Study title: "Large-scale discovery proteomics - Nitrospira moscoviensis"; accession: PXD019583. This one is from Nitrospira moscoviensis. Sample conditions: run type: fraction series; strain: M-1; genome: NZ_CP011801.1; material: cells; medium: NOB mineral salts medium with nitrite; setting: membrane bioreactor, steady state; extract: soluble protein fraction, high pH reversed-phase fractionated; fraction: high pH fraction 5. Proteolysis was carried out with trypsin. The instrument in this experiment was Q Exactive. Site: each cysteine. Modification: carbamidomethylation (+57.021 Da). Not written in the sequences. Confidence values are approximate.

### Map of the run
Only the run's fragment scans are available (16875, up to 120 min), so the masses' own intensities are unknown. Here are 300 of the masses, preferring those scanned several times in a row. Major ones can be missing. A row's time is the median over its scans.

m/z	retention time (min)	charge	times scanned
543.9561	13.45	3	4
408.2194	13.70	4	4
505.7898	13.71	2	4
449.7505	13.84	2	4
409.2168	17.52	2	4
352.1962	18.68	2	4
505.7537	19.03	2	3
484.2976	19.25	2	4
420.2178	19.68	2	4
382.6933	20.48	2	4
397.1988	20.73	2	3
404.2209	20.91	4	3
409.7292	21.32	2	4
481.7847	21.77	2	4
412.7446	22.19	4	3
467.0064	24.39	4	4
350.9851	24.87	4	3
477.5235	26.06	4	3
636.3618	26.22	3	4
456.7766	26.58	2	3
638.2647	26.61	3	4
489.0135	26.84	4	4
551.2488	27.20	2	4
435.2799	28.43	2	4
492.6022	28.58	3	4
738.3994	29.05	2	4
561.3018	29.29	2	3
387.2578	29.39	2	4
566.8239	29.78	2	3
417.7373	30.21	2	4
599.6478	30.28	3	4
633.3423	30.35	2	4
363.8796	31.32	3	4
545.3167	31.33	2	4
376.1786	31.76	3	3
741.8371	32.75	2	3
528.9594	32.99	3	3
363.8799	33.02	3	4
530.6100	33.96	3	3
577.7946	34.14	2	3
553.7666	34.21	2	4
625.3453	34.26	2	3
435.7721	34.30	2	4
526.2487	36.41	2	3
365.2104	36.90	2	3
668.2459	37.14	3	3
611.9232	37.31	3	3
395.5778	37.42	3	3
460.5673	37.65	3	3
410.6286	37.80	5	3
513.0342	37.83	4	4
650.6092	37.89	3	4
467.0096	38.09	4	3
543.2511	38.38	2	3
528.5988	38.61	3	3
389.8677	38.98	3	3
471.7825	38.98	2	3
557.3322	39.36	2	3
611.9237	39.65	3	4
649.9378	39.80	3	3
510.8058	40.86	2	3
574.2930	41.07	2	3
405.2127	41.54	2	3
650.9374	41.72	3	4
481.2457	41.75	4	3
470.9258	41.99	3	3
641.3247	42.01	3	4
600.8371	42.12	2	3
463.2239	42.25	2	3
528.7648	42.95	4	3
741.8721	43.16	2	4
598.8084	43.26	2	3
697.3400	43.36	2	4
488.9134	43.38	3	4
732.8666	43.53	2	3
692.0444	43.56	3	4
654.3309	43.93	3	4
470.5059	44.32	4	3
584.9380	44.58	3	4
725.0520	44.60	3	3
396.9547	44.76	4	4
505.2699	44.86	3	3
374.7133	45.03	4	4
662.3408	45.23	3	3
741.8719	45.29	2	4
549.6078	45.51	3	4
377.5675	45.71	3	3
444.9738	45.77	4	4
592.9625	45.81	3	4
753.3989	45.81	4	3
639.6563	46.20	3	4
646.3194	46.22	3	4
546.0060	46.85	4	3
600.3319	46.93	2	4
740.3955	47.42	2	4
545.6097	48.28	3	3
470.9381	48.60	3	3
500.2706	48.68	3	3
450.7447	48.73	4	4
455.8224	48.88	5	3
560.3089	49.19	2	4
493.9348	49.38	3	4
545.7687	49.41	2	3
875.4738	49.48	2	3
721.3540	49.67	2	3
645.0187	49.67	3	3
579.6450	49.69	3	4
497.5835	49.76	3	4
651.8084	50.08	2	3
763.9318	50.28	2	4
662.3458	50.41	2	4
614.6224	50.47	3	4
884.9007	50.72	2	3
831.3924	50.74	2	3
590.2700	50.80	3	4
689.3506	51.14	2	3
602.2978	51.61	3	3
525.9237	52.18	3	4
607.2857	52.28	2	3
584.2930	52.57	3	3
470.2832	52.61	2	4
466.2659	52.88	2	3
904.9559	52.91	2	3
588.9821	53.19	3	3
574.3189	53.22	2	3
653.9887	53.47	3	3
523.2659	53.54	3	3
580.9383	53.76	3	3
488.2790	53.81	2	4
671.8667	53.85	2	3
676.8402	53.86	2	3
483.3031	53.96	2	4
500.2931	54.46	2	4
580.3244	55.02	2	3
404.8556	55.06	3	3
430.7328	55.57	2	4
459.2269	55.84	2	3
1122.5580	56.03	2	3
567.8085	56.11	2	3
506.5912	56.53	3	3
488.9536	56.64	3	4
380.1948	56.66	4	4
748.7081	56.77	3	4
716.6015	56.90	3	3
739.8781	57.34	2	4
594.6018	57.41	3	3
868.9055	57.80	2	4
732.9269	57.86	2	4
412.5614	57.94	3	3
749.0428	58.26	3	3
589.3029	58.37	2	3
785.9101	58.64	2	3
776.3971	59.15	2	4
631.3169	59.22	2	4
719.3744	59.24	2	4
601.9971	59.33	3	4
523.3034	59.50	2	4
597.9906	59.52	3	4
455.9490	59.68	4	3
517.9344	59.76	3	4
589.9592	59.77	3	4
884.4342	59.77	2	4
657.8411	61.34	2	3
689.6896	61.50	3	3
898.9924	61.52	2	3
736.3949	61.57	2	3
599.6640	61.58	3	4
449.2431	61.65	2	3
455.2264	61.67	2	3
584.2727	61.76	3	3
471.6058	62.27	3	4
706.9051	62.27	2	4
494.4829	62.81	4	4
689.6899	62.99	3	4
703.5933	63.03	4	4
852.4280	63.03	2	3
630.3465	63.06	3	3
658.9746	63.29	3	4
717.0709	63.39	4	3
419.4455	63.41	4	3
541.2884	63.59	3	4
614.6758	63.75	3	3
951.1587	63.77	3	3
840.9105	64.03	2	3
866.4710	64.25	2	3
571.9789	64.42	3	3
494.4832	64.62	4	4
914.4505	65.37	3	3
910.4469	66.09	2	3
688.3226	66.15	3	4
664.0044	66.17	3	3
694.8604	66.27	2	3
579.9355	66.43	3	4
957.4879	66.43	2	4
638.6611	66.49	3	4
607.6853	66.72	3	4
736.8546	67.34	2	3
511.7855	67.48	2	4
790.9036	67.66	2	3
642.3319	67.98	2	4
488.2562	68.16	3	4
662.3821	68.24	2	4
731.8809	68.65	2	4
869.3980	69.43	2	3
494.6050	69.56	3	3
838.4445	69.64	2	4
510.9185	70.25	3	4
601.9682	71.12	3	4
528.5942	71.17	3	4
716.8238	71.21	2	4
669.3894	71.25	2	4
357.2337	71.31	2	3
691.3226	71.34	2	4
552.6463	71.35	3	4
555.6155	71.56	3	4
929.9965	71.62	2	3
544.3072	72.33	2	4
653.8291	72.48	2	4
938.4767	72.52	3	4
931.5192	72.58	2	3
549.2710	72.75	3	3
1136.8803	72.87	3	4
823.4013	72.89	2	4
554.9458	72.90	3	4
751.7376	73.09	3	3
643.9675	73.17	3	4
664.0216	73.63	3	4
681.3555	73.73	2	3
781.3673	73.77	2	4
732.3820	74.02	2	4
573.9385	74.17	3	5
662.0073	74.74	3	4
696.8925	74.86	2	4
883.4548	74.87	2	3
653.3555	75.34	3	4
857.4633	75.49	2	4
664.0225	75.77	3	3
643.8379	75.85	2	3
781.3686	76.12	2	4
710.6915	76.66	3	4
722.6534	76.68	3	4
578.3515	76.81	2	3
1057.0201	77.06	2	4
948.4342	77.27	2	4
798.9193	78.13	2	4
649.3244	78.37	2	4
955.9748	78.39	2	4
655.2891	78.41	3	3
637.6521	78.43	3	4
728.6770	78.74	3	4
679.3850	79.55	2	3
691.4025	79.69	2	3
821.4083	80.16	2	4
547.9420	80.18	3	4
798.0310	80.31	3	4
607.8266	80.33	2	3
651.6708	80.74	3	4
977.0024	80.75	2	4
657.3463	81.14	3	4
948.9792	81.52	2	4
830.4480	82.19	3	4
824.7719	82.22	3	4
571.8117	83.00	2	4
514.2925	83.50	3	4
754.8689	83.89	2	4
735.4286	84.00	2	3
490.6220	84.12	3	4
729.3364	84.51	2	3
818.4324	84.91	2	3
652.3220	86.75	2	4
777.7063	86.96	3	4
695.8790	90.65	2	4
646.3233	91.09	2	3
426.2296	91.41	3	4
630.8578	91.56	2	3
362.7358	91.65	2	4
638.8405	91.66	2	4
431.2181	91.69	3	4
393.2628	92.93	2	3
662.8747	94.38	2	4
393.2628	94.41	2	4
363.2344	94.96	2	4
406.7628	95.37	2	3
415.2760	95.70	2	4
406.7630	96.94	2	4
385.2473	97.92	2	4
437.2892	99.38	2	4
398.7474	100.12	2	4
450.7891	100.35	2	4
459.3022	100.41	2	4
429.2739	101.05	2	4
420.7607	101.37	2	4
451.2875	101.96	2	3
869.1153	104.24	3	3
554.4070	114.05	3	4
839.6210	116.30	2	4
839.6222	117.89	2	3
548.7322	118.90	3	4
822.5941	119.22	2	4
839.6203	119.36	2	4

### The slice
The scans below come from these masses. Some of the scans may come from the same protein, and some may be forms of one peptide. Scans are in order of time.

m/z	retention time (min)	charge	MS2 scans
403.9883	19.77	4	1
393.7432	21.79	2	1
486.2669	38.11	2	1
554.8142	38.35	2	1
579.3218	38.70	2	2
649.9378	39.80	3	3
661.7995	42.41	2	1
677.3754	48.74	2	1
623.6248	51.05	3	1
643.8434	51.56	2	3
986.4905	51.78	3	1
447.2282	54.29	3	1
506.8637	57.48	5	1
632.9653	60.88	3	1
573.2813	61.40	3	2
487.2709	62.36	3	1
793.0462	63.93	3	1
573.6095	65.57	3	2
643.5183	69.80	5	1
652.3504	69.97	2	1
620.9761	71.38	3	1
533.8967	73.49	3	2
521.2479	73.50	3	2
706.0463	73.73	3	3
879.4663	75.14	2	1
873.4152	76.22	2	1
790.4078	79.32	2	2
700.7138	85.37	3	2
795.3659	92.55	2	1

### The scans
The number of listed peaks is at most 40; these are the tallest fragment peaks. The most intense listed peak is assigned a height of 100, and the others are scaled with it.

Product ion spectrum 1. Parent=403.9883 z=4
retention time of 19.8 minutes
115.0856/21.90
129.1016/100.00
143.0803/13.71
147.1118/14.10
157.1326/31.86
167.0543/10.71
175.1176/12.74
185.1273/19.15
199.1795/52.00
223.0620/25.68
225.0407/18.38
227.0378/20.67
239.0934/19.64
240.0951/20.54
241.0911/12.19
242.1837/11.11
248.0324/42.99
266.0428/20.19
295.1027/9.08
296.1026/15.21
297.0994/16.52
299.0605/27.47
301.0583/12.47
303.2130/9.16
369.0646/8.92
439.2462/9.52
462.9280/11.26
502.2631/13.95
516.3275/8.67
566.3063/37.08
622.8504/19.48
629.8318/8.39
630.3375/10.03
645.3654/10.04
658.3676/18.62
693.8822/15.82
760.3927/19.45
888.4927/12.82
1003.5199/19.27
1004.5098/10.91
Peptide matches: unknown

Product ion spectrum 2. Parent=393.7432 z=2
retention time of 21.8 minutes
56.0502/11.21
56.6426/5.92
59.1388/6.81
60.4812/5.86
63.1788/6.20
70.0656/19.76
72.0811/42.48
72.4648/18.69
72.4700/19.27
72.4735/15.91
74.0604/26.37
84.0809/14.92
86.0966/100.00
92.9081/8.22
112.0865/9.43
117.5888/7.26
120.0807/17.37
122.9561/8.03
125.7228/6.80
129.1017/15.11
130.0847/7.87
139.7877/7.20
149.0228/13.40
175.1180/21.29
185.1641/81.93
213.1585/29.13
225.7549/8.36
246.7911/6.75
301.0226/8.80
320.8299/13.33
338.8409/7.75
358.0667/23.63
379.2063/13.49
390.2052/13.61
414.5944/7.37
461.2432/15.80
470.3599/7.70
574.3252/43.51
Peptide matches:
  LVLATGGR (0.55)
  VILAQSR (0.20)
More than one peptide fits the precursor and some of the fragments.
From: Putative Oxidoreductase with FAD/NAD(P)-binding domain (NITMOv2_4645, A0A0K2GJ98), if the peptide is right
Peak labels (first sequence):
m/z 86.0966: imm(L/I)
m/z 185.1641: a2
m/z 574.3252: y6
m/z 72.0811: imm(V)
m/z 213.1585: b2
m/z 74.0604: imm(T)
m/z 175.1180: y1
m/z 461.2432: y5
m/z 390.2052: y4
m/z 112.0865: imm(R-NH3)

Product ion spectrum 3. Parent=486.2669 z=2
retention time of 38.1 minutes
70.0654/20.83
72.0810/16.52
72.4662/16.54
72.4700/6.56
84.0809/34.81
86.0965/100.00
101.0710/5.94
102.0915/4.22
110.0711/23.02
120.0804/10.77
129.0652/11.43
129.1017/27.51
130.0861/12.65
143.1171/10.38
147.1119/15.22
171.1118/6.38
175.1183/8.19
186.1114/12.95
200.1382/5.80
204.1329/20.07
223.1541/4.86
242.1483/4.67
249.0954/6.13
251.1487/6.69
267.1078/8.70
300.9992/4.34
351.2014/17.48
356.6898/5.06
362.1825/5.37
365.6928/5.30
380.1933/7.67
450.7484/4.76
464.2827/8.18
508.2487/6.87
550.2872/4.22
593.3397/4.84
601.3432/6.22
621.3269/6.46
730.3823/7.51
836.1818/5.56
Peptide matches:
  AGLEHIFGK (0.99)
From: Nucleoside triphosphate pyrophosphohydrolase (mazG, A0A0K2G994)
Peak labels:
m/z 86.0965: imm(L/I)
m/z 84.0809: imm(K-NH3)
m/z 129.1017: y1-H2O
m/z 110.0711: imm(H)
m/z 204.1329: y2
m/z 351.2014: y3
m/z 147.1119: y1
m/z 130.0861: y1-NH3
m/z 129.0652: b2
m/z 120.0804: imm(F)
m/z 143.1171: int GL-CO
m/z 267.1078: int EH
m/z 464.2827: y4
m/z 380.1933: int LEH
m/z 730.3823: y6
m/z 508.2487: b5
m/z 251.1487: int HI
m/z 621.3269: b6
m/z 171.1118: int GL
m/z 601.3432: y5
m/z 249.0954: int EH-H2O
m/z 101.0710: a2
m/z 362.1825: int LEH-H2O
m/z 365.6928: y6++
m/z 356.6898: y6-H2O++
m/z 223.1541: int HI-CO
m/z 593.3397: a6
m/z 450.7484: y8++
m/z 242.1483: b3

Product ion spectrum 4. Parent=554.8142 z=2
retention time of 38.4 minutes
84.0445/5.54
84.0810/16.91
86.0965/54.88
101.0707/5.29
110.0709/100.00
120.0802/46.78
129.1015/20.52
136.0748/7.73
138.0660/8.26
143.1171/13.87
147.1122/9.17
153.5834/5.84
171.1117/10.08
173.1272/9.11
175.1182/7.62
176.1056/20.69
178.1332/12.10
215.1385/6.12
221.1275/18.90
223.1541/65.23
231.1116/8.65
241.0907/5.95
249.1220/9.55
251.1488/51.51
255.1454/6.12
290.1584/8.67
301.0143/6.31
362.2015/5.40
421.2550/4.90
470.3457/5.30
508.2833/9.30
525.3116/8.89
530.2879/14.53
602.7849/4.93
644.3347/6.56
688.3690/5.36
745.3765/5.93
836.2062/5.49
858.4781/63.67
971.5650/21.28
Peptide matches:
  HLGLYPVGPR (0.99)
From: GspL periplasmic domain-containing protein (NITMOv2_2113, A0A0K2GC50)
Peak labels:
m/z 110.0709: imm(H)
m/z 223.1541: a2
m/z 858.4781: y8
m/z 86.0965: imm(L/I)
m/z 251.1488: b2
m/z 971.5650: y9
m/z 143.1171: int LG-CO
m/z 171.1117: int LG
m/z 508.2833: y5-NH3
m/z 525.3116: y5
m/z 290.1584: b3-H2O
m/z 136.0748: imm(Y)
m/z 175.1182: y1
m/z 255.1454: y2-NH3
m/z 688.3690: y6
m/z 421.2550: b4

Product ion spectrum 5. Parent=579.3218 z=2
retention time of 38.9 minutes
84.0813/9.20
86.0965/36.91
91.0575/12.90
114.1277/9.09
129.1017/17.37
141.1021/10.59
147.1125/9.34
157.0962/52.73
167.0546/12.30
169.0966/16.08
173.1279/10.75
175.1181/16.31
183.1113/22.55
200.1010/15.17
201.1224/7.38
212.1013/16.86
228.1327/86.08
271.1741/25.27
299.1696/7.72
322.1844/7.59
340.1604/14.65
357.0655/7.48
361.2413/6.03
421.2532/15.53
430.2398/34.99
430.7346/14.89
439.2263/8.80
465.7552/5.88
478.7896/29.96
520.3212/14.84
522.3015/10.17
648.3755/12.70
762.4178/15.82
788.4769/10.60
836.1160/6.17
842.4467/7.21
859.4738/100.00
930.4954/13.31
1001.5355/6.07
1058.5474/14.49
Peptide matches:
  VGAAPNQVVFR (0.99)
From: GspL periplasmic domain-containing protein (NITMOv2_2113, A0A0K2GC50)
Peak labels:
m/z 859.4738: y7
m/z 228.1327: b3
m/z 157.0962: b2
m/z 430.2398: y7++
m/z 271.1741: a4
m/z 129.1017: a2
m/z 212.1013: int PN
m/z 175.1181: y1
m/z 169.0966: int AP
m/z 762.4178: y6
m/z 421.2532: y3
m/z 200.1010: int GAA
m/z 520.3212: y4
m/z 340.1604: int PNQ
m/z 648.3755: y5
m/z 141.1021: int AP-CO
m/z 439.2263: int PNQV
m/z 299.1696: b4
m/z 322.1844: y2
m/z 842.4467: y7-NH3
m/z 465.7552: y8++

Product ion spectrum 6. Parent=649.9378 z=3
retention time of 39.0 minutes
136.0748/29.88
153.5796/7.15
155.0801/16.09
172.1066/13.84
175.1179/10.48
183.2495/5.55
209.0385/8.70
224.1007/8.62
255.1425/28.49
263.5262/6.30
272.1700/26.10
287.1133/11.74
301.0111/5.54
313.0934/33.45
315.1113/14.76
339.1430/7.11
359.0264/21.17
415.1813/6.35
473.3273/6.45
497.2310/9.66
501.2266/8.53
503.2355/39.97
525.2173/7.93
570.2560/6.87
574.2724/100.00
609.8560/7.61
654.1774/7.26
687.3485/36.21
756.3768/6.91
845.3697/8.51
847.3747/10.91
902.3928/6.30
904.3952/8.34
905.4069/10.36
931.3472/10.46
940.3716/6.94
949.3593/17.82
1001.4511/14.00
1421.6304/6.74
Peptide matches: not identified

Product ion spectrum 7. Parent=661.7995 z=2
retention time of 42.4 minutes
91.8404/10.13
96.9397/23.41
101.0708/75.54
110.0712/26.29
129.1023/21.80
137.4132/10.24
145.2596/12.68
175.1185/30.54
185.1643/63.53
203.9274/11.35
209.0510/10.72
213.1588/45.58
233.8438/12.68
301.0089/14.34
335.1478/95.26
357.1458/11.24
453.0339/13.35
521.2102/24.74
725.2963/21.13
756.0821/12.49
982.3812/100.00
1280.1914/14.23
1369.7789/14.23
Peptide matches:
  VIQPCGFADCR (0.99)
From: Octanoyltransferase (lipB, A0A0K2G775)
Peak labels:
m/z 982.3812: y8
m/z 335.1478: y2
m/z 101.0708: imm(Q)
m/z 185.1643: a2
m/z 213.1588: b2
m/z 175.1185: y1
m/z 521.2102: y4
m/z 725.2963: y6

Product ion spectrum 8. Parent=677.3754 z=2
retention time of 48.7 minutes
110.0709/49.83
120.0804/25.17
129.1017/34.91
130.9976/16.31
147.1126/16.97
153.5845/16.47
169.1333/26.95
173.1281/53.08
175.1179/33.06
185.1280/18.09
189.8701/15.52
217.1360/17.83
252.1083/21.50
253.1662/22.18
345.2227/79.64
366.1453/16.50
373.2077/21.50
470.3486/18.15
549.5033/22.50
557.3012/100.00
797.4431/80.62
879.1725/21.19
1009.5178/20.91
Peptide matches:
  LRELLGDPDLGR (0.90)
From: Uncharacterized protein (NITMOv2_2317, A0A0K2GDP4)
Peak labels:
m/z 557.3012: y5
m/z 797.4431: b7
m/z 345.2227: y3
m/z 175.1179: y1
m/z 253.1662: b2-NH3
m/z 1009.5178: b9

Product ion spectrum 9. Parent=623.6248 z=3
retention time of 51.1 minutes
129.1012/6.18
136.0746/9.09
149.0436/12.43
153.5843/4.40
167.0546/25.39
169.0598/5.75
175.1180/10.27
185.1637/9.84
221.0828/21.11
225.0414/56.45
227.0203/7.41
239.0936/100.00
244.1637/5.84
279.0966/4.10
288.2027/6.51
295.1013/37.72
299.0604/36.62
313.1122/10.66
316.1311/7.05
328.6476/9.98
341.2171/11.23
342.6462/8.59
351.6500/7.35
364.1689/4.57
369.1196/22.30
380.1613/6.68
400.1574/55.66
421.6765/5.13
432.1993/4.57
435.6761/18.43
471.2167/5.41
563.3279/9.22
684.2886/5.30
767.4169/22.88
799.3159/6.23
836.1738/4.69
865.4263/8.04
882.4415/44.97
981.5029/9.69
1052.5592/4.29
Peptide matches:
  EGPGHSHDAVN(+0.98)GFQFLR (0.99)
From: S-transferase (yqjG, A0A0K2GH94)
Peak labels:
m/z 400.1574: b8-H2O++
m/z 882.4415: y7
m/z 767.4169: y6
m/z 435.6761: b9-H2O++
m/z 175.1180: y1
m/z 981.5029: y8
m/z 563.3279: y4
m/z 342.6462: b7-H2O++
m/z 865.4263: y7-NH3
m/z 351.6500: b7++
m/z 288.2027: y2
m/z 799.3159: b8-H2O
m/z 169.0598: b2-H2O
m/z 684.2886: b7-H2O
m/z 1052.5592: y9

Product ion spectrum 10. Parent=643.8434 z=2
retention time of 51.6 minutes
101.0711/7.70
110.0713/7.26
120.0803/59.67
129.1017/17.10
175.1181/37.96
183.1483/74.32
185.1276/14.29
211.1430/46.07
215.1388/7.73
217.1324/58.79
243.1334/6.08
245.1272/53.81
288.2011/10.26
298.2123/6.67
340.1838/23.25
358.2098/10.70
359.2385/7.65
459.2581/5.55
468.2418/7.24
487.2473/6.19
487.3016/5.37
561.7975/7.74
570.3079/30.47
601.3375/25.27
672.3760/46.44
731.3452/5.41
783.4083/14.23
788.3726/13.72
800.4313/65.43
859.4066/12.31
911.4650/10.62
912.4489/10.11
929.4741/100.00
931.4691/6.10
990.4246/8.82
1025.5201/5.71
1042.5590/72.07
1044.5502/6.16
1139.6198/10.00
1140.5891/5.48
Peptide matches:
  FPLEQANQALR (0.99)
From: alcohol dehydrogenase (adh, A0A0K2GJZ1)
Peak labels:
m/z 929.4741: y8
m/z 183.1483: int PL-CO
m/z 1042.5590: y9
m/z 800.4313: y7
m/z 120.0803: imm(F)
m/z 217.1324: a2
m/z 245.1272: b2
m/z 672.3760: y6
m/z 211.1430: int PL
m/z 175.1181: y1
m/z 570.3079: y10++
m/z 601.3375: y5
m/z 340.1838: int PLE
m/z 185.1276: int AL
m/z 783.4083: y7-NH3
m/z 358.2098: b3
m/z 911.4650: y8-H2O
m/z 288.2011: y2
m/z 912.4489: y8-NH3
m/z 1139.6198: y10
m/z 561.7975: y10-NH3++
m/z 215.1388: int LE-CO
m/z 101.0711: imm(Q)
m/z 359.2385: y3
m/z 468.2418: int PLEQ
m/z 487.2473: b4
m/z 243.1334: int LE
m/z 459.2581: a4

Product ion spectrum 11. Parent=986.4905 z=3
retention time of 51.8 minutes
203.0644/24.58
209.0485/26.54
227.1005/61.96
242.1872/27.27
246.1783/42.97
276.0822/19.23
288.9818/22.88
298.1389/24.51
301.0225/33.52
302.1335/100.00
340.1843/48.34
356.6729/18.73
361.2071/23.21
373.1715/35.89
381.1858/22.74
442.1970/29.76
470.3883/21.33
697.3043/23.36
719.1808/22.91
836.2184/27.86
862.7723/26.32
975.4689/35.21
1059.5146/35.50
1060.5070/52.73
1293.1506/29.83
Peptide matches:
  SDVAPEIKPGDTAPDFTLKDQDQKDVK (0.90)
From: Peroxiredoxin (bcp2, A0A0K2GIB3)
Peak labels:
m/z 302.1335: b3
m/z 340.1843: int PEI
m/z 246.1783: y2
m/z 373.1715: b4
m/z 1059.5146: y19++
m/z 975.4689: y8
m/z 1293.1506: y23++
m/z 203.0644: b2
m/z 298.1389: int APE
m/z 361.2071: y3

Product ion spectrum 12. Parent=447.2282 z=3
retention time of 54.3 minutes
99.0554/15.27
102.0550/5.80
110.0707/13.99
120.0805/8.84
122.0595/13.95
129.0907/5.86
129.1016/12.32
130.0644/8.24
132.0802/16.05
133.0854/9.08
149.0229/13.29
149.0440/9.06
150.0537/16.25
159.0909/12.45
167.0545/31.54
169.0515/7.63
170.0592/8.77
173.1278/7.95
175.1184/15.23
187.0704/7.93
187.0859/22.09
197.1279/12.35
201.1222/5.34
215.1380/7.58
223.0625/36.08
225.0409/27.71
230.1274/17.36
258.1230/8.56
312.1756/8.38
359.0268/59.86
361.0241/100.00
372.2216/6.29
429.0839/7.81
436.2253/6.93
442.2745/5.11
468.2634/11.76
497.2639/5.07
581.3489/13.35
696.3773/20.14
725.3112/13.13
Peptide matches:
  AWADSLDLK(+27.99)HR (0.90)
From: Peroxiredoxin (bcp2, A0A0K2GIB3)
Peak labels:
m/z 696.3773: y5
m/z 230.1274: a2
m/z 175.1184: y1
m/z 110.0707: imm(H)
m/z 581.3489: y4
m/z 159.0909: imm(W)
m/z 468.2634: y3
m/z 258.1230: b2
m/z 312.1756: y2
m/z 497.2639: y8-H2O++

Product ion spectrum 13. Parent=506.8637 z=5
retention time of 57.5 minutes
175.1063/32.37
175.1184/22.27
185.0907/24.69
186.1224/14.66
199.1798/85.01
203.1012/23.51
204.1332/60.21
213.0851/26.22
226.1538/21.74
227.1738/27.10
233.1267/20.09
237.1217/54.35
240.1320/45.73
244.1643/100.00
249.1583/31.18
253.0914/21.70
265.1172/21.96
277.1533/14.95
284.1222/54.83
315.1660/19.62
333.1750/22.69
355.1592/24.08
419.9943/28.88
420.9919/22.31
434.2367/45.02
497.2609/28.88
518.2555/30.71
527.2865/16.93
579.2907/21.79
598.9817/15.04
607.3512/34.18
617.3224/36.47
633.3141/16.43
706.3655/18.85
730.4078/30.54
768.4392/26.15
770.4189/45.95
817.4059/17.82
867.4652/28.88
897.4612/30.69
Peptide matches: unidentified

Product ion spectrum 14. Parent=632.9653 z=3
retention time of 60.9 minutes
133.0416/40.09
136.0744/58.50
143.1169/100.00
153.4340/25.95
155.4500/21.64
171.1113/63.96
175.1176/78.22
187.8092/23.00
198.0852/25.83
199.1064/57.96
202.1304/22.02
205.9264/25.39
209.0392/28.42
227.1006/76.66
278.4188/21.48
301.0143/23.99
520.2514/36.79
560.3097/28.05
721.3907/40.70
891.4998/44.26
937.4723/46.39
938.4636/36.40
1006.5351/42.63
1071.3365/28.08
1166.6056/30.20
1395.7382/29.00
Peptide matches:
  AVCANM(+15.99)DLDGIKAEFAR (0.90)
From: Putative Ferredoxin-NADP(+) reductase (NITMOv2_2087, A0A0K2GCC5)
Peak labels:
m/z 143.1169: a2
m/z 175.1176: y1
m/z 171.1113: b2
m/z 891.4998: y8
m/z 1006.5351: y9
m/z 721.3907: y6
m/z 133.0416: imm(C(cam))
m/z 560.3097: y10++

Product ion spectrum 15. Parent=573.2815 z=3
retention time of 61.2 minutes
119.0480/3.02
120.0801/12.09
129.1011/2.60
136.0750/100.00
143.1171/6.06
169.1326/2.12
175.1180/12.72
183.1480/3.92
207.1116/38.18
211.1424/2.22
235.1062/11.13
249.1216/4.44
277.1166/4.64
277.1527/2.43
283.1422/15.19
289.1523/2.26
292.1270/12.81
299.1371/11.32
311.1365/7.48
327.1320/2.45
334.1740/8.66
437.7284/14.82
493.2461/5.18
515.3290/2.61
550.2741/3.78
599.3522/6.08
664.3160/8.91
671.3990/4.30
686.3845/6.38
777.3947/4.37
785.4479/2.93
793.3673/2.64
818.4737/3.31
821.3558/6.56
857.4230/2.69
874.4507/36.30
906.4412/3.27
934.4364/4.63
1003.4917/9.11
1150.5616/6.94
Peptide matches:
  AYGLYFEPLNCSKR (0.99)
From: Peroxiredoxin (bcp2, A0A0K2GIB3)
Peak labels:
m/z 136.0750: imm(Y)
m/z 207.1116: a2
m/z 874.4507: y7
m/z 283.1422: int YF-CO
m/z 437.7284: y7++
m/z 292.1270: b3
m/z 175.1180: y1
m/z 120.0801: imm(F)
m/z 235.1062: b2
m/z 1003.4917: y8
m/z 664.3160: y5
m/z 334.1740: int YGL
m/z 311.1365: int YF
m/z 1150.5616: y9
m/z 493.2461: y8-H2O++
m/z 277.1166: int FE
m/z 249.1216: int FE-CO
m/z 777.3947: y6
m/z 183.1480: int PL-CO
m/z 550.2741: y4
m/z 857.4230: y7-NH3
m/z 277.1527: int LY
m/z 211.1424: int PL

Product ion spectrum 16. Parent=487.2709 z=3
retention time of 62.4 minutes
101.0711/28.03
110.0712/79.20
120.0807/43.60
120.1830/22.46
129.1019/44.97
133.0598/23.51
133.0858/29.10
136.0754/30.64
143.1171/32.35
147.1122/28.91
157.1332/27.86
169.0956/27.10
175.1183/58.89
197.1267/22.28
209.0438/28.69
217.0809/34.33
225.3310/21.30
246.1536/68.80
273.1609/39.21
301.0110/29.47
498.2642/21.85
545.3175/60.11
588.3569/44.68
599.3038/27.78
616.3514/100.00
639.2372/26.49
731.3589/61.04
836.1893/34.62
Peptide matches:
  RLFQALDQLEAR (0.90)
From: S-transferase (yqjG, A0A0K2GH94)
Peak labels:
m/z 616.3514: b5
m/z 246.1536: y2
m/z 731.3589: y6
m/z 545.3175: b4
m/z 175.1183: y1
m/z 588.3569: a5
m/z 120.0807: imm(F)
m/z 273.1609: b4++
m/z 101.0711: imm(Q)
m/z 599.3038: y5-NH3

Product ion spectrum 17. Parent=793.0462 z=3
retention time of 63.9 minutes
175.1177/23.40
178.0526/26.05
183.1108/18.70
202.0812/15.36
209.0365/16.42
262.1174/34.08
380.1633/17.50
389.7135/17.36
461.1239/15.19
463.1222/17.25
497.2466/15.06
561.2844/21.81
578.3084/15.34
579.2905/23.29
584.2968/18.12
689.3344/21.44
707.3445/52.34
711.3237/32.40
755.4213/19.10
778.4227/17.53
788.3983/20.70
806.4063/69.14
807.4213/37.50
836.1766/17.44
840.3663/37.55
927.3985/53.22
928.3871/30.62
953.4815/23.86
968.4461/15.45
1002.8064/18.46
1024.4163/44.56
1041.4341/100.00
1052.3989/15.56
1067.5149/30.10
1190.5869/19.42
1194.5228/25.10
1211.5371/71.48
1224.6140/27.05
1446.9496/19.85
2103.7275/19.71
Peptide matches:
  EVVHNQVFNVGINSENYQMR (0.99)
From: NAD-dependent epimerase/dehydratase (NITMOv2_3409, A0A0K2GFS2)
Peak labels:
m/z 1041.4341: y8
m/z 1211.5371: y10
m/z 806.4063: b7
m/z 927.3985: y7
m/z 707.3445: b6
m/z 1024.4163: y8-NH3
m/z 840.3663: y6
m/z 262.1174: int FN
m/z 711.3237: y5
m/z 1067.5149: b9
m/z 1194.5228: y10-NH3
m/z 953.4815: b8
m/z 175.1177: y1
m/z 579.2905: b5
m/z 561.2844: b5-H2O
m/z 689.3344: b6-H2O
m/z 788.3983: b7-H2O
m/z 778.4227: a7
m/z 380.1633: int HNQ
m/z 202.0812: int NS

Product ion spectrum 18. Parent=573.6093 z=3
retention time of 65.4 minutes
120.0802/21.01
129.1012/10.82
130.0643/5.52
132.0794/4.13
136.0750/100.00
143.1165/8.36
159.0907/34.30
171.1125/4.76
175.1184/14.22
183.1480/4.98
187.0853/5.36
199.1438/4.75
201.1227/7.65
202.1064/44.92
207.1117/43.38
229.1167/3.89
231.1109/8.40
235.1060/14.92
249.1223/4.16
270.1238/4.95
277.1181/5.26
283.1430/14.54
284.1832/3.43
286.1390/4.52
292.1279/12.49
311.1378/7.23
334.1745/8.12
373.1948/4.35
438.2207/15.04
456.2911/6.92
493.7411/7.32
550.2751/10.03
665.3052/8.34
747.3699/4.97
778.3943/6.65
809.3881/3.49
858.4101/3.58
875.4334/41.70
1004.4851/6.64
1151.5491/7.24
Compared with scan 15, the neutral mass is about 0.98 Da heavier. Shared peaks include scan 15's b2, b3, y1 and y4. Moved by the same mass, divided by the ion's charge: that scan's y5 to 665.3052, y6 to 778.3943, y7 to 875.4334, y7++ to 438.2207, y8 to 1004.4851.
Peptide matches:
  AYGLYFEPLN(+0.98)CSKR (0.98)
From: Peroxiredoxin (bcp2, A0A0K2GIB3)
Peak labels:
m/z 136.0750: imm(Y)
m/z 207.1117: a2
m/z 875.4334: y7
m/z 120.0802: imm(F)
m/z 438.2207: y7++
m/z 235.1060: b2
m/z 283.1430: int YF-CO
m/z 175.1184: y1
m/z 292.1279: b3
m/z 550.2751: y4
m/z 143.1165: int GL-CO
m/z 665.3052: y5
m/z 334.1745: int YGL
m/z 201.1227: int LN(+0.98)-CO
m/z 493.7411: y8-H2O++
m/z 1151.5491: y9
m/z 311.1378: int YF
m/z 778.3943: y6
m/z 1004.4851: y8
m/z 277.1181: int FE
m/z 171.1125: int GL
m/z 249.1223: int FE-CO
m/z 229.1167: int LN(+0.98)
m/z 858.4101: y7-NH3

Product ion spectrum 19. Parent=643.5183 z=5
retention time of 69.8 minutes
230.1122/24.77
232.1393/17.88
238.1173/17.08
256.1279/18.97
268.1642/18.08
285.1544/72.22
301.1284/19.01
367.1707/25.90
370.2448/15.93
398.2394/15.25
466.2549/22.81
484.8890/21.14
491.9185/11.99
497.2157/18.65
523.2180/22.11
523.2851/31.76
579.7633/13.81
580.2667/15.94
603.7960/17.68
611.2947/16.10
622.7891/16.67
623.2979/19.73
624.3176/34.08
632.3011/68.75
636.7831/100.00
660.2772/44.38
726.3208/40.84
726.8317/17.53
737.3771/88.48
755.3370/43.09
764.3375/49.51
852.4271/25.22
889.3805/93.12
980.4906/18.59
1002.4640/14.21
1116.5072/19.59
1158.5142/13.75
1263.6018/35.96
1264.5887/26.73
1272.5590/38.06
Peptide matches:
  HYYITHDDINPTGIVPIGPEQDLTGPHGR selected as M+1 (0.90)
From: S-transferase (yqjG, A0A0K2GH94)
Peak labels:
m/z 636.7831: b10++
m/z 737.3771: y14++
m/z 632.3011: y12++
m/z 764.3375: b13++
m/z 755.3370: b13-H2O++
m/z 1272.5590: b10
m/z 1263.6018: y12
m/z 624.3176: y6
m/z 852.4271: y8
m/z 466.2549: y4
m/z 523.2180: b8++
m/z 623.2979: y12-H2O++
m/z 301.1284: b2
m/z 256.1279: int PTG
m/z 980.4906: y9
m/z 268.1642: int PIG
m/z 232.1393: y2
m/z 603.7960: y11++
m/z 726.8317: b12-H2O++
m/z 238.1173: int PTG-H2O
m/z 580.2667: b9++ isotope
m/z 579.7633: b9++
m/z 1158.5142: b9
m/z 491.9185: y14+++

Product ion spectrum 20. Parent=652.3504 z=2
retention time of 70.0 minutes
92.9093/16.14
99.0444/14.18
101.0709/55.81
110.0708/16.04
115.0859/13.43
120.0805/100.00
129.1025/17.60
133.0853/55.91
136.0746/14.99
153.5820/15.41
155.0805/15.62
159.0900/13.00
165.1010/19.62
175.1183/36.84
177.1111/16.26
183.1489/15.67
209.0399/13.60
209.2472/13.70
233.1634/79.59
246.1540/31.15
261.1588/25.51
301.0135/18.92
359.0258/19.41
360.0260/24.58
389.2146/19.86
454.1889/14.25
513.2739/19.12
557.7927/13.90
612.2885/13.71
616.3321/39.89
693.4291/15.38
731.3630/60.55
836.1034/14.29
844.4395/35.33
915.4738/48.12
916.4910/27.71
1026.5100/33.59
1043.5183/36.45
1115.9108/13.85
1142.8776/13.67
Against scan 16, the neutral mass is about 156.10 Da lighter. Shared peaks include scan 16's y1, y2 and y6. Moved by the same mass: that scan's b4 to 389.2146 (b3 here).
Peptide matches:
  LFQALDQLEAR (0.99)
From: S-transferase (yqjG, A0A0K2GH94)
Peak labels:
m/z 120.0805: imm(F)
m/z 233.1634: a2
m/z 731.3630: y6
m/z 101.0709: imm(Q)
m/z 915.4738: y8
m/z 616.3321: y5
m/z 175.1183: y1
m/z 1043.5183: y9
m/z 844.4395: y7
m/z 1026.5100: y9-NH3
m/z 246.1540: y2
m/z 261.1588: b2
m/z 389.2146: b3
m/z 513.2739: y9-H2O++

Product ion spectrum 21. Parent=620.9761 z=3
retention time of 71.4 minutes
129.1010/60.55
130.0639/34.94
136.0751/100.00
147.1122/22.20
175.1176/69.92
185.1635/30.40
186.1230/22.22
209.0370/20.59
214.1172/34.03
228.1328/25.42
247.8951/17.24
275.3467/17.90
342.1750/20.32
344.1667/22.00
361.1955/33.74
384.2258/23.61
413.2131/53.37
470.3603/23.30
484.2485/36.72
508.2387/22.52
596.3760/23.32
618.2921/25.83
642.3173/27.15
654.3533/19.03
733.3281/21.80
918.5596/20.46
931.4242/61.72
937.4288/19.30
Peptide matches: unknown

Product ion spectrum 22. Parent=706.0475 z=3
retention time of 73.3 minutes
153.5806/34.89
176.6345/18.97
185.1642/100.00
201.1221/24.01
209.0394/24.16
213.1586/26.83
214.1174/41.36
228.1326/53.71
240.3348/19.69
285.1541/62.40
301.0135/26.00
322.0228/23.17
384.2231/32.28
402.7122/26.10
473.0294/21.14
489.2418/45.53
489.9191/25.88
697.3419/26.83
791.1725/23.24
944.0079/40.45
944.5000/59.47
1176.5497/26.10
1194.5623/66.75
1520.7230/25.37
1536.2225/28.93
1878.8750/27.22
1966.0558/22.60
Peptide matches: not identified

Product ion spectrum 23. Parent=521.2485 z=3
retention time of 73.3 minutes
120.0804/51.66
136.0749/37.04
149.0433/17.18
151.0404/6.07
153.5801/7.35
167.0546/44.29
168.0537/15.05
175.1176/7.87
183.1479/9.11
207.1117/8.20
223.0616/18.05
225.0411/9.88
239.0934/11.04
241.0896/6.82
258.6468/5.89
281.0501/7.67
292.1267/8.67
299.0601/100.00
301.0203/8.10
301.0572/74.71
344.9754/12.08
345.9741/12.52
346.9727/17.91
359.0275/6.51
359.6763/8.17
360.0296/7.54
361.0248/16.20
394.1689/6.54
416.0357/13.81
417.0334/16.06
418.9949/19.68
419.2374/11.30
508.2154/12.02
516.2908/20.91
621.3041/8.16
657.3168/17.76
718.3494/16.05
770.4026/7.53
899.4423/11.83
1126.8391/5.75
Against scan 15, the neutral mass is about 156.10 Da lighter. The peaks in common include scan 15's b3. Shifted by that mass, divided by the ion's charge: that scan's y4 to 394.1689 (y3 here), y5 to 508.2154 (y4 here), y6 to 621.3041 (y5 here), y7 to 718.3494 (y6 here), y7++ to 359.6763 (y6++ here).
Peptide matches:
  AYGLYFEPLNCSK (0.90)
From: Peroxiredoxin (bcp2, A0A0K2GIB3)
Peak labels:
m/z 120.0804: imm(F)
m/z 136.0749: imm(Y)
m/z 718.3494: y6
m/z 508.2154: y4
m/z 292.1267: b3
m/z 207.1117: a2
m/z 359.6763: y6++
m/z 621.3041: y5
m/z 394.1689: y3
Probably co-isolated: ERLEEIEFPPFR, charge 3, m/z 521.27; its peaks: y1 175.1176, y3 419.2374, y4 516.2908, b5 657.3168, b6 770.4026, b7 899.4423

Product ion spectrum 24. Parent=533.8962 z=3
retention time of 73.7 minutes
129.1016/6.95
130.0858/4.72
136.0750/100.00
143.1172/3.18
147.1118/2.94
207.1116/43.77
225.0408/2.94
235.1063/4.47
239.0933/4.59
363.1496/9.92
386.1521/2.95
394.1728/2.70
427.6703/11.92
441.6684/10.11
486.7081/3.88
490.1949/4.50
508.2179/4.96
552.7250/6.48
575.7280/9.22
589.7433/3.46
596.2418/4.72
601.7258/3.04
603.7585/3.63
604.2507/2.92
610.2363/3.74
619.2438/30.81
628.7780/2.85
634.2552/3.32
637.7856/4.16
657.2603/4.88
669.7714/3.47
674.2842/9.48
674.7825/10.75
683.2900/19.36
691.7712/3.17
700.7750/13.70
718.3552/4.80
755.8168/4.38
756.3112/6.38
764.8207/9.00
Against scan 23, the neutral mass is about 37.94 Da heavier. Recurring here: that scan's y3, y4 and y6.
Peptide matches:
  AYGLYFEPLNCSK + a calcium ion in place of two protons (+37.947 Da) (site open) (0.90)
From: Peroxiredoxin (bcp2, A0A0K2GIB3)
Peak labels:
m/z 136.0750: imm(Y)
m/z 207.1116: a2
m/z 683.2900: y11++
m/z 674.7825: y11-NH3++
m/z 674.2842: y11-H2O++
m/z 764.8207: y12++
m/z 129.1016: y1-H2O
m/z 756.3112: y12-NH3++
m/z 508.2179: y4
m/z 718.3552: y6
m/z 130.0858: y1-NH3
m/z 235.1063: b2
m/z 755.8168: y12-H2O++
m/z 147.1118: y1
m/z 394.1728: y3

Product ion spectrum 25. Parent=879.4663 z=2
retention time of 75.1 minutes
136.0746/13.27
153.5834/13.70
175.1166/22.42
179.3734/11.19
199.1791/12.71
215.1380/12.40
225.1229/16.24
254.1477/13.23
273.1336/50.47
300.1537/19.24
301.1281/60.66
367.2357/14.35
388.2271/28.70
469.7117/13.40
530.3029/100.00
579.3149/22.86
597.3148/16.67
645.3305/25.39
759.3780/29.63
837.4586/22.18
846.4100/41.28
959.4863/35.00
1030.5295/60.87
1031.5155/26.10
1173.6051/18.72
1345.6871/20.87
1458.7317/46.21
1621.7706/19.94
Peptide matches:
  ELGLTTIALSGGN(+0.98)GGAVAR (0.99)
From: Phosphoheptose isomerase (gmhA, A0A088ND31)
Peak labels:
m/z 530.3029: y6
m/z 1030.5295: y12
m/z 846.4100: y10
m/z 959.4863: y11
m/z 759.3780: y9
m/z 645.3305: y7
m/z 175.1166: y1
m/z 1345.6871: y15
m/z 300.1537: b3
m/z 597.3148: b6-H2O
m/z 225.1229: b2-H2O
m/z 215.1380: a2

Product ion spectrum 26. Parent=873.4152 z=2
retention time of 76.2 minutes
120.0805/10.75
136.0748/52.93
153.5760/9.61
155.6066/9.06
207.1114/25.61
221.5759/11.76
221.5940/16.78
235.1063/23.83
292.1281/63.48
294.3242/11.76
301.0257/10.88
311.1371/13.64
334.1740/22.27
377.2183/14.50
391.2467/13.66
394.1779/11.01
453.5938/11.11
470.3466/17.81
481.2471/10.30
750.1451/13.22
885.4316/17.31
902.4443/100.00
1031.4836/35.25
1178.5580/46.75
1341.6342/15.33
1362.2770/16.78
Peptide matches:
  AYGLYFEPLNCSK(+27.99)R (0.40)
From: Peroxiredoxin (bcp2, A0A0K2GIB3), if the peptide is right
Peak labels:
m/z 902.4443: y7
m/z 292.1281: b3
m/z 136.0748: imm(Y)
m/z 1178.5580: y9
m/z 1031.4836: y8
m/z 207.1114: a2
m/z 235.1063: b2
m/z 334.1740: int YGL
m/z 885.4316: y7-NH3
m/z 1341.6342: y10
m/z 311.1371: int YF
m/z 120.0805: imm(F)

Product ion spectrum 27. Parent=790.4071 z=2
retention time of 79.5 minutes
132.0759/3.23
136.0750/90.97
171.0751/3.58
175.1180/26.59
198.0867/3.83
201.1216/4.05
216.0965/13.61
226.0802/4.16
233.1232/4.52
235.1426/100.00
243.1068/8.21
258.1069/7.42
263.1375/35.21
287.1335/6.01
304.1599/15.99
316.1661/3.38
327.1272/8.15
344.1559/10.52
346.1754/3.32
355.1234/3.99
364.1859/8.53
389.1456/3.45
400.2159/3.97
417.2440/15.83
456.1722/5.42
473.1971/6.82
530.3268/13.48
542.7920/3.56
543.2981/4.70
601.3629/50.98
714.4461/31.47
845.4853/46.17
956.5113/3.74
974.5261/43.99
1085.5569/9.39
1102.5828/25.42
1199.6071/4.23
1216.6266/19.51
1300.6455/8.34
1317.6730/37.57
Peptide matches:
  YVTNQEMIALIER (0.99)
From: Putative Ferredoxin-NADP(+) reductase (NITMOv2_2087, A0A0K2GCC5)
Peak labels:
m/z 235.1426: a2
m/z 136.0750: imm(Y)
m/z 601.3629: y5
m/z 845.4853: y7
m/z 974.5261: y8
m/z 1317.6730: y11
m/z 263.1375: b2
m/z 714.4461: y6
m/z 175.1180: y1
m/z 1102.5828: y9
m/z 1216.6266: y10
m/z 304.1599: y2
m/z 417.2440: y3
m/z 216.0965: int TN
m/z 530.3268: y4
m/z 344.1559: int TNQ
m/z 1085.5569: y9-NH3
m/z 364.1859: b3
m/z 1300.6455: y11-NH3
m/z 243.1068: int NQ
m/z 258.1069: int QE
m/z 473.1971: int TNQE
m/z 287.1335: y2-NH3
m/z 543.2981: y9-H2O++ isotope
m/z 1199.6071: y10-NH3
m/z 201.1216: int VT
m/z 400.2159: y3-NH3
m/z 198.0867: int TN-H2O
m/z 956.5113: y8-H2O
m/z 542.7920: y9-H2O++
m/z 389.1456: int QEM
m/z 316.1661: int MIA
m/z 346.1754: b3-H2O

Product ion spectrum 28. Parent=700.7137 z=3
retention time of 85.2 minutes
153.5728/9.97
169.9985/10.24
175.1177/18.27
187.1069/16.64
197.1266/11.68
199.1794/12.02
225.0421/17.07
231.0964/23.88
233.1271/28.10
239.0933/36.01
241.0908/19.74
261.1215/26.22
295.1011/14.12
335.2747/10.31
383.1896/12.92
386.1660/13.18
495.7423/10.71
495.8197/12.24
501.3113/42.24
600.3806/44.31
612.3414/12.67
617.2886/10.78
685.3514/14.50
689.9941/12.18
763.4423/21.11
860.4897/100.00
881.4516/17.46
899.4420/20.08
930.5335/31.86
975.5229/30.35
Peptide matches:
  DVKPGVESSIIDPYVAAIAR (0.90)
From: Putative Nucleotidyl transferase (NITMOv2_3740, A0A0K2GGR4)
Peak labels:
m/z 860.4897: y8
m/z 600.3806: y6
m/z 501.3113: y5
m/z 975.5229: y9
m/z 233.1271: int PY-CO
m/z 261.1215: int PY
m/z 763.4423: y7
m/z 899.4420: b9
m/z 175.1177: y1
m/z 187.1069: a2
m/z 383.1896: int PGVE

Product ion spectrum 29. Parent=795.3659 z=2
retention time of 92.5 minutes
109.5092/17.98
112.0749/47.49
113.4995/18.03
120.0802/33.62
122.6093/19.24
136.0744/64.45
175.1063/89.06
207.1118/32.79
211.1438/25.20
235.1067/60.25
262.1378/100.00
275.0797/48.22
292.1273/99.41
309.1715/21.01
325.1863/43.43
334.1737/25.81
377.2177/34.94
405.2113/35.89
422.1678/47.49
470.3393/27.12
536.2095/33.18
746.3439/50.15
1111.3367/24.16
Against scan 23, this peptide measures about 27.99 Da heavier. Recurring here: scan 23's b3. Shifted by that mass: scan 23's y3 to 422.1678, y4 to 536.2095, y6 to 746.3439.
Peptide matches:
  AYGLYFEPLNCSK(+27.99) (0.90)
From: Peroxiredoxin (bcp2, A0A0K2GIB3)
Peak labels:
m/z 262.1378: y2
m/z 292.1273: b3
m/z 175.1063: y1
m/z 136.0744: imm(Y)
m/z 235.1067: b2
m/z 746.3439: y6
m/z 275.0797: int NC
m/z 422.1678: y3
m/z 325.1863: int PLN
m/z 405.2113: b4
m/z 377.2177: a4
m/z 120.0802: imm(F)
m/z 536.2095: y4
m/z 207.1118: a2
m/z 334.1737: int YGL
m/z 211.1438: int PL

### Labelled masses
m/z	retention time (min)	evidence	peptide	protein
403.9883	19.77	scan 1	no label	-
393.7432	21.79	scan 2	LVLATGGR (uncertain)	Putative Oxidoreductase with FAD/NAD(P)-binding domain (A0A0K2GJ98), if the peptide is right
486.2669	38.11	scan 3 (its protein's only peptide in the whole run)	AGLEHIFGK	mazG (rests on one peptide)
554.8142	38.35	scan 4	HLGLYPVGPR	GspL periplasmic domain-containing protein (A0A0K2GC50)
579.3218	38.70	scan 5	VGAAPNQVVFR	GspL periplasmic domain-containing protein (A0A0K2GC50)
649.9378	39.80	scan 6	no label	-
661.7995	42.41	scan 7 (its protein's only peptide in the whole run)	VIQPCGFADCR	lipB (rests on one peptide)
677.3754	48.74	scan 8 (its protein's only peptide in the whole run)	LRELLGDPDLGR	Uncharacterized protein (A0A0K2GDP4) (rests on one peptide)
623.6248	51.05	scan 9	EGPGHSHDAVN(+0.98)GFQFLR	yqjG
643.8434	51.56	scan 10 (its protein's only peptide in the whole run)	FPLEQANQALR	adh (rests on one peptide)
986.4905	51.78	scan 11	SDVAPEIKPGDTAPDFTLKDQDQKDVK	bcp2
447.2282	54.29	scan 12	AWADSLDLK(+27.99)HR	bcp2
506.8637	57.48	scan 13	no label	-
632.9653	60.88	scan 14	AVCANM(+15.99)DLDGIKAEFAR	Putative Ferredoxin-NADP(+) reductase (A0A0K2GCC5)
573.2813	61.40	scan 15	AYGLYFEPLNCSKR	bcp2
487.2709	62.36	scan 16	RLFQALDQLEAR	yqjG
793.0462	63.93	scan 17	EVVHNQVFNVGINSENYQMR	NAD-dependent epimerase/dehydratase (A0A0K2GFS2)
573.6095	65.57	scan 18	AYGLYFEPLN(+0.98)CSKR	bcp2
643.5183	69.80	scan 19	HYYITHDDINPTGIVPIGPEQDLTGPHGR selected as M+1	yqjG
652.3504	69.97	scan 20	LFQALDQLEAR	yqjG
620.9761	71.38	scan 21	no label	-
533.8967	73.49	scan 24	AYGLYFEPLNCSK, carrying a calcium ion in place of two protons (+37.947 Da) at an undetermined site	bcp2
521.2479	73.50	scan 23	AYGLYFEPLNCSK	bcp2
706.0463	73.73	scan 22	no label	-
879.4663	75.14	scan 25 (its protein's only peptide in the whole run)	ELGLTTIALSGGN(+0.98)GGAVAR	gmhA (rests on one peptide)
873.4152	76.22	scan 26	AYGLYFEPLNCSK(+27.99)R (only a guess)	bcp2, if the peptide is right
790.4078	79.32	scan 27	YVTNQEMIALIER	Putative Ferredoxin-NADP(+) reductase (A0A0K2GCC5)
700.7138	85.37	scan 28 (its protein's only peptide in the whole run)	DVKPGVESSIIDPYVAAIAR	Putative Nucleotidyl transferase (A0A0K2GGR4) (rests on one peptide)
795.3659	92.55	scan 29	AYGLYFEPLNCSK(+27.99)	bcp2

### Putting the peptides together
- Scans 4 and 5: 2 peptides of GspL periplasmic domain-containing protein (NITMOv2_2113, A0A0K2GC50). These scans cover residues 299-308 and 509-519 of its 526 residues.
- Scans 9, 16, 19 and 20: 4 peptides of S-transferase (yqjG, A0A0K2GH94). These scans cover residues 88-104, 199-210 and 282-310 of its 314 residues.
- Scans 11, 12, 15, 18, 23, 24 and 29: 4 peptides of Peroxiredoxin (bcp2, A0A0K2GIB3). These scans cover residues 2-28, 85-95 and 107-120 of its 156 residues. Scan 26 may belong here too.
- Scans 14 and 27: 2 peptides of Putative Ferredoxin-NADP(+) reductase (NITMOv2_2087, A0A0K2GCC5). These scans cover residues 194-210 and 435-447 of its 450 residues.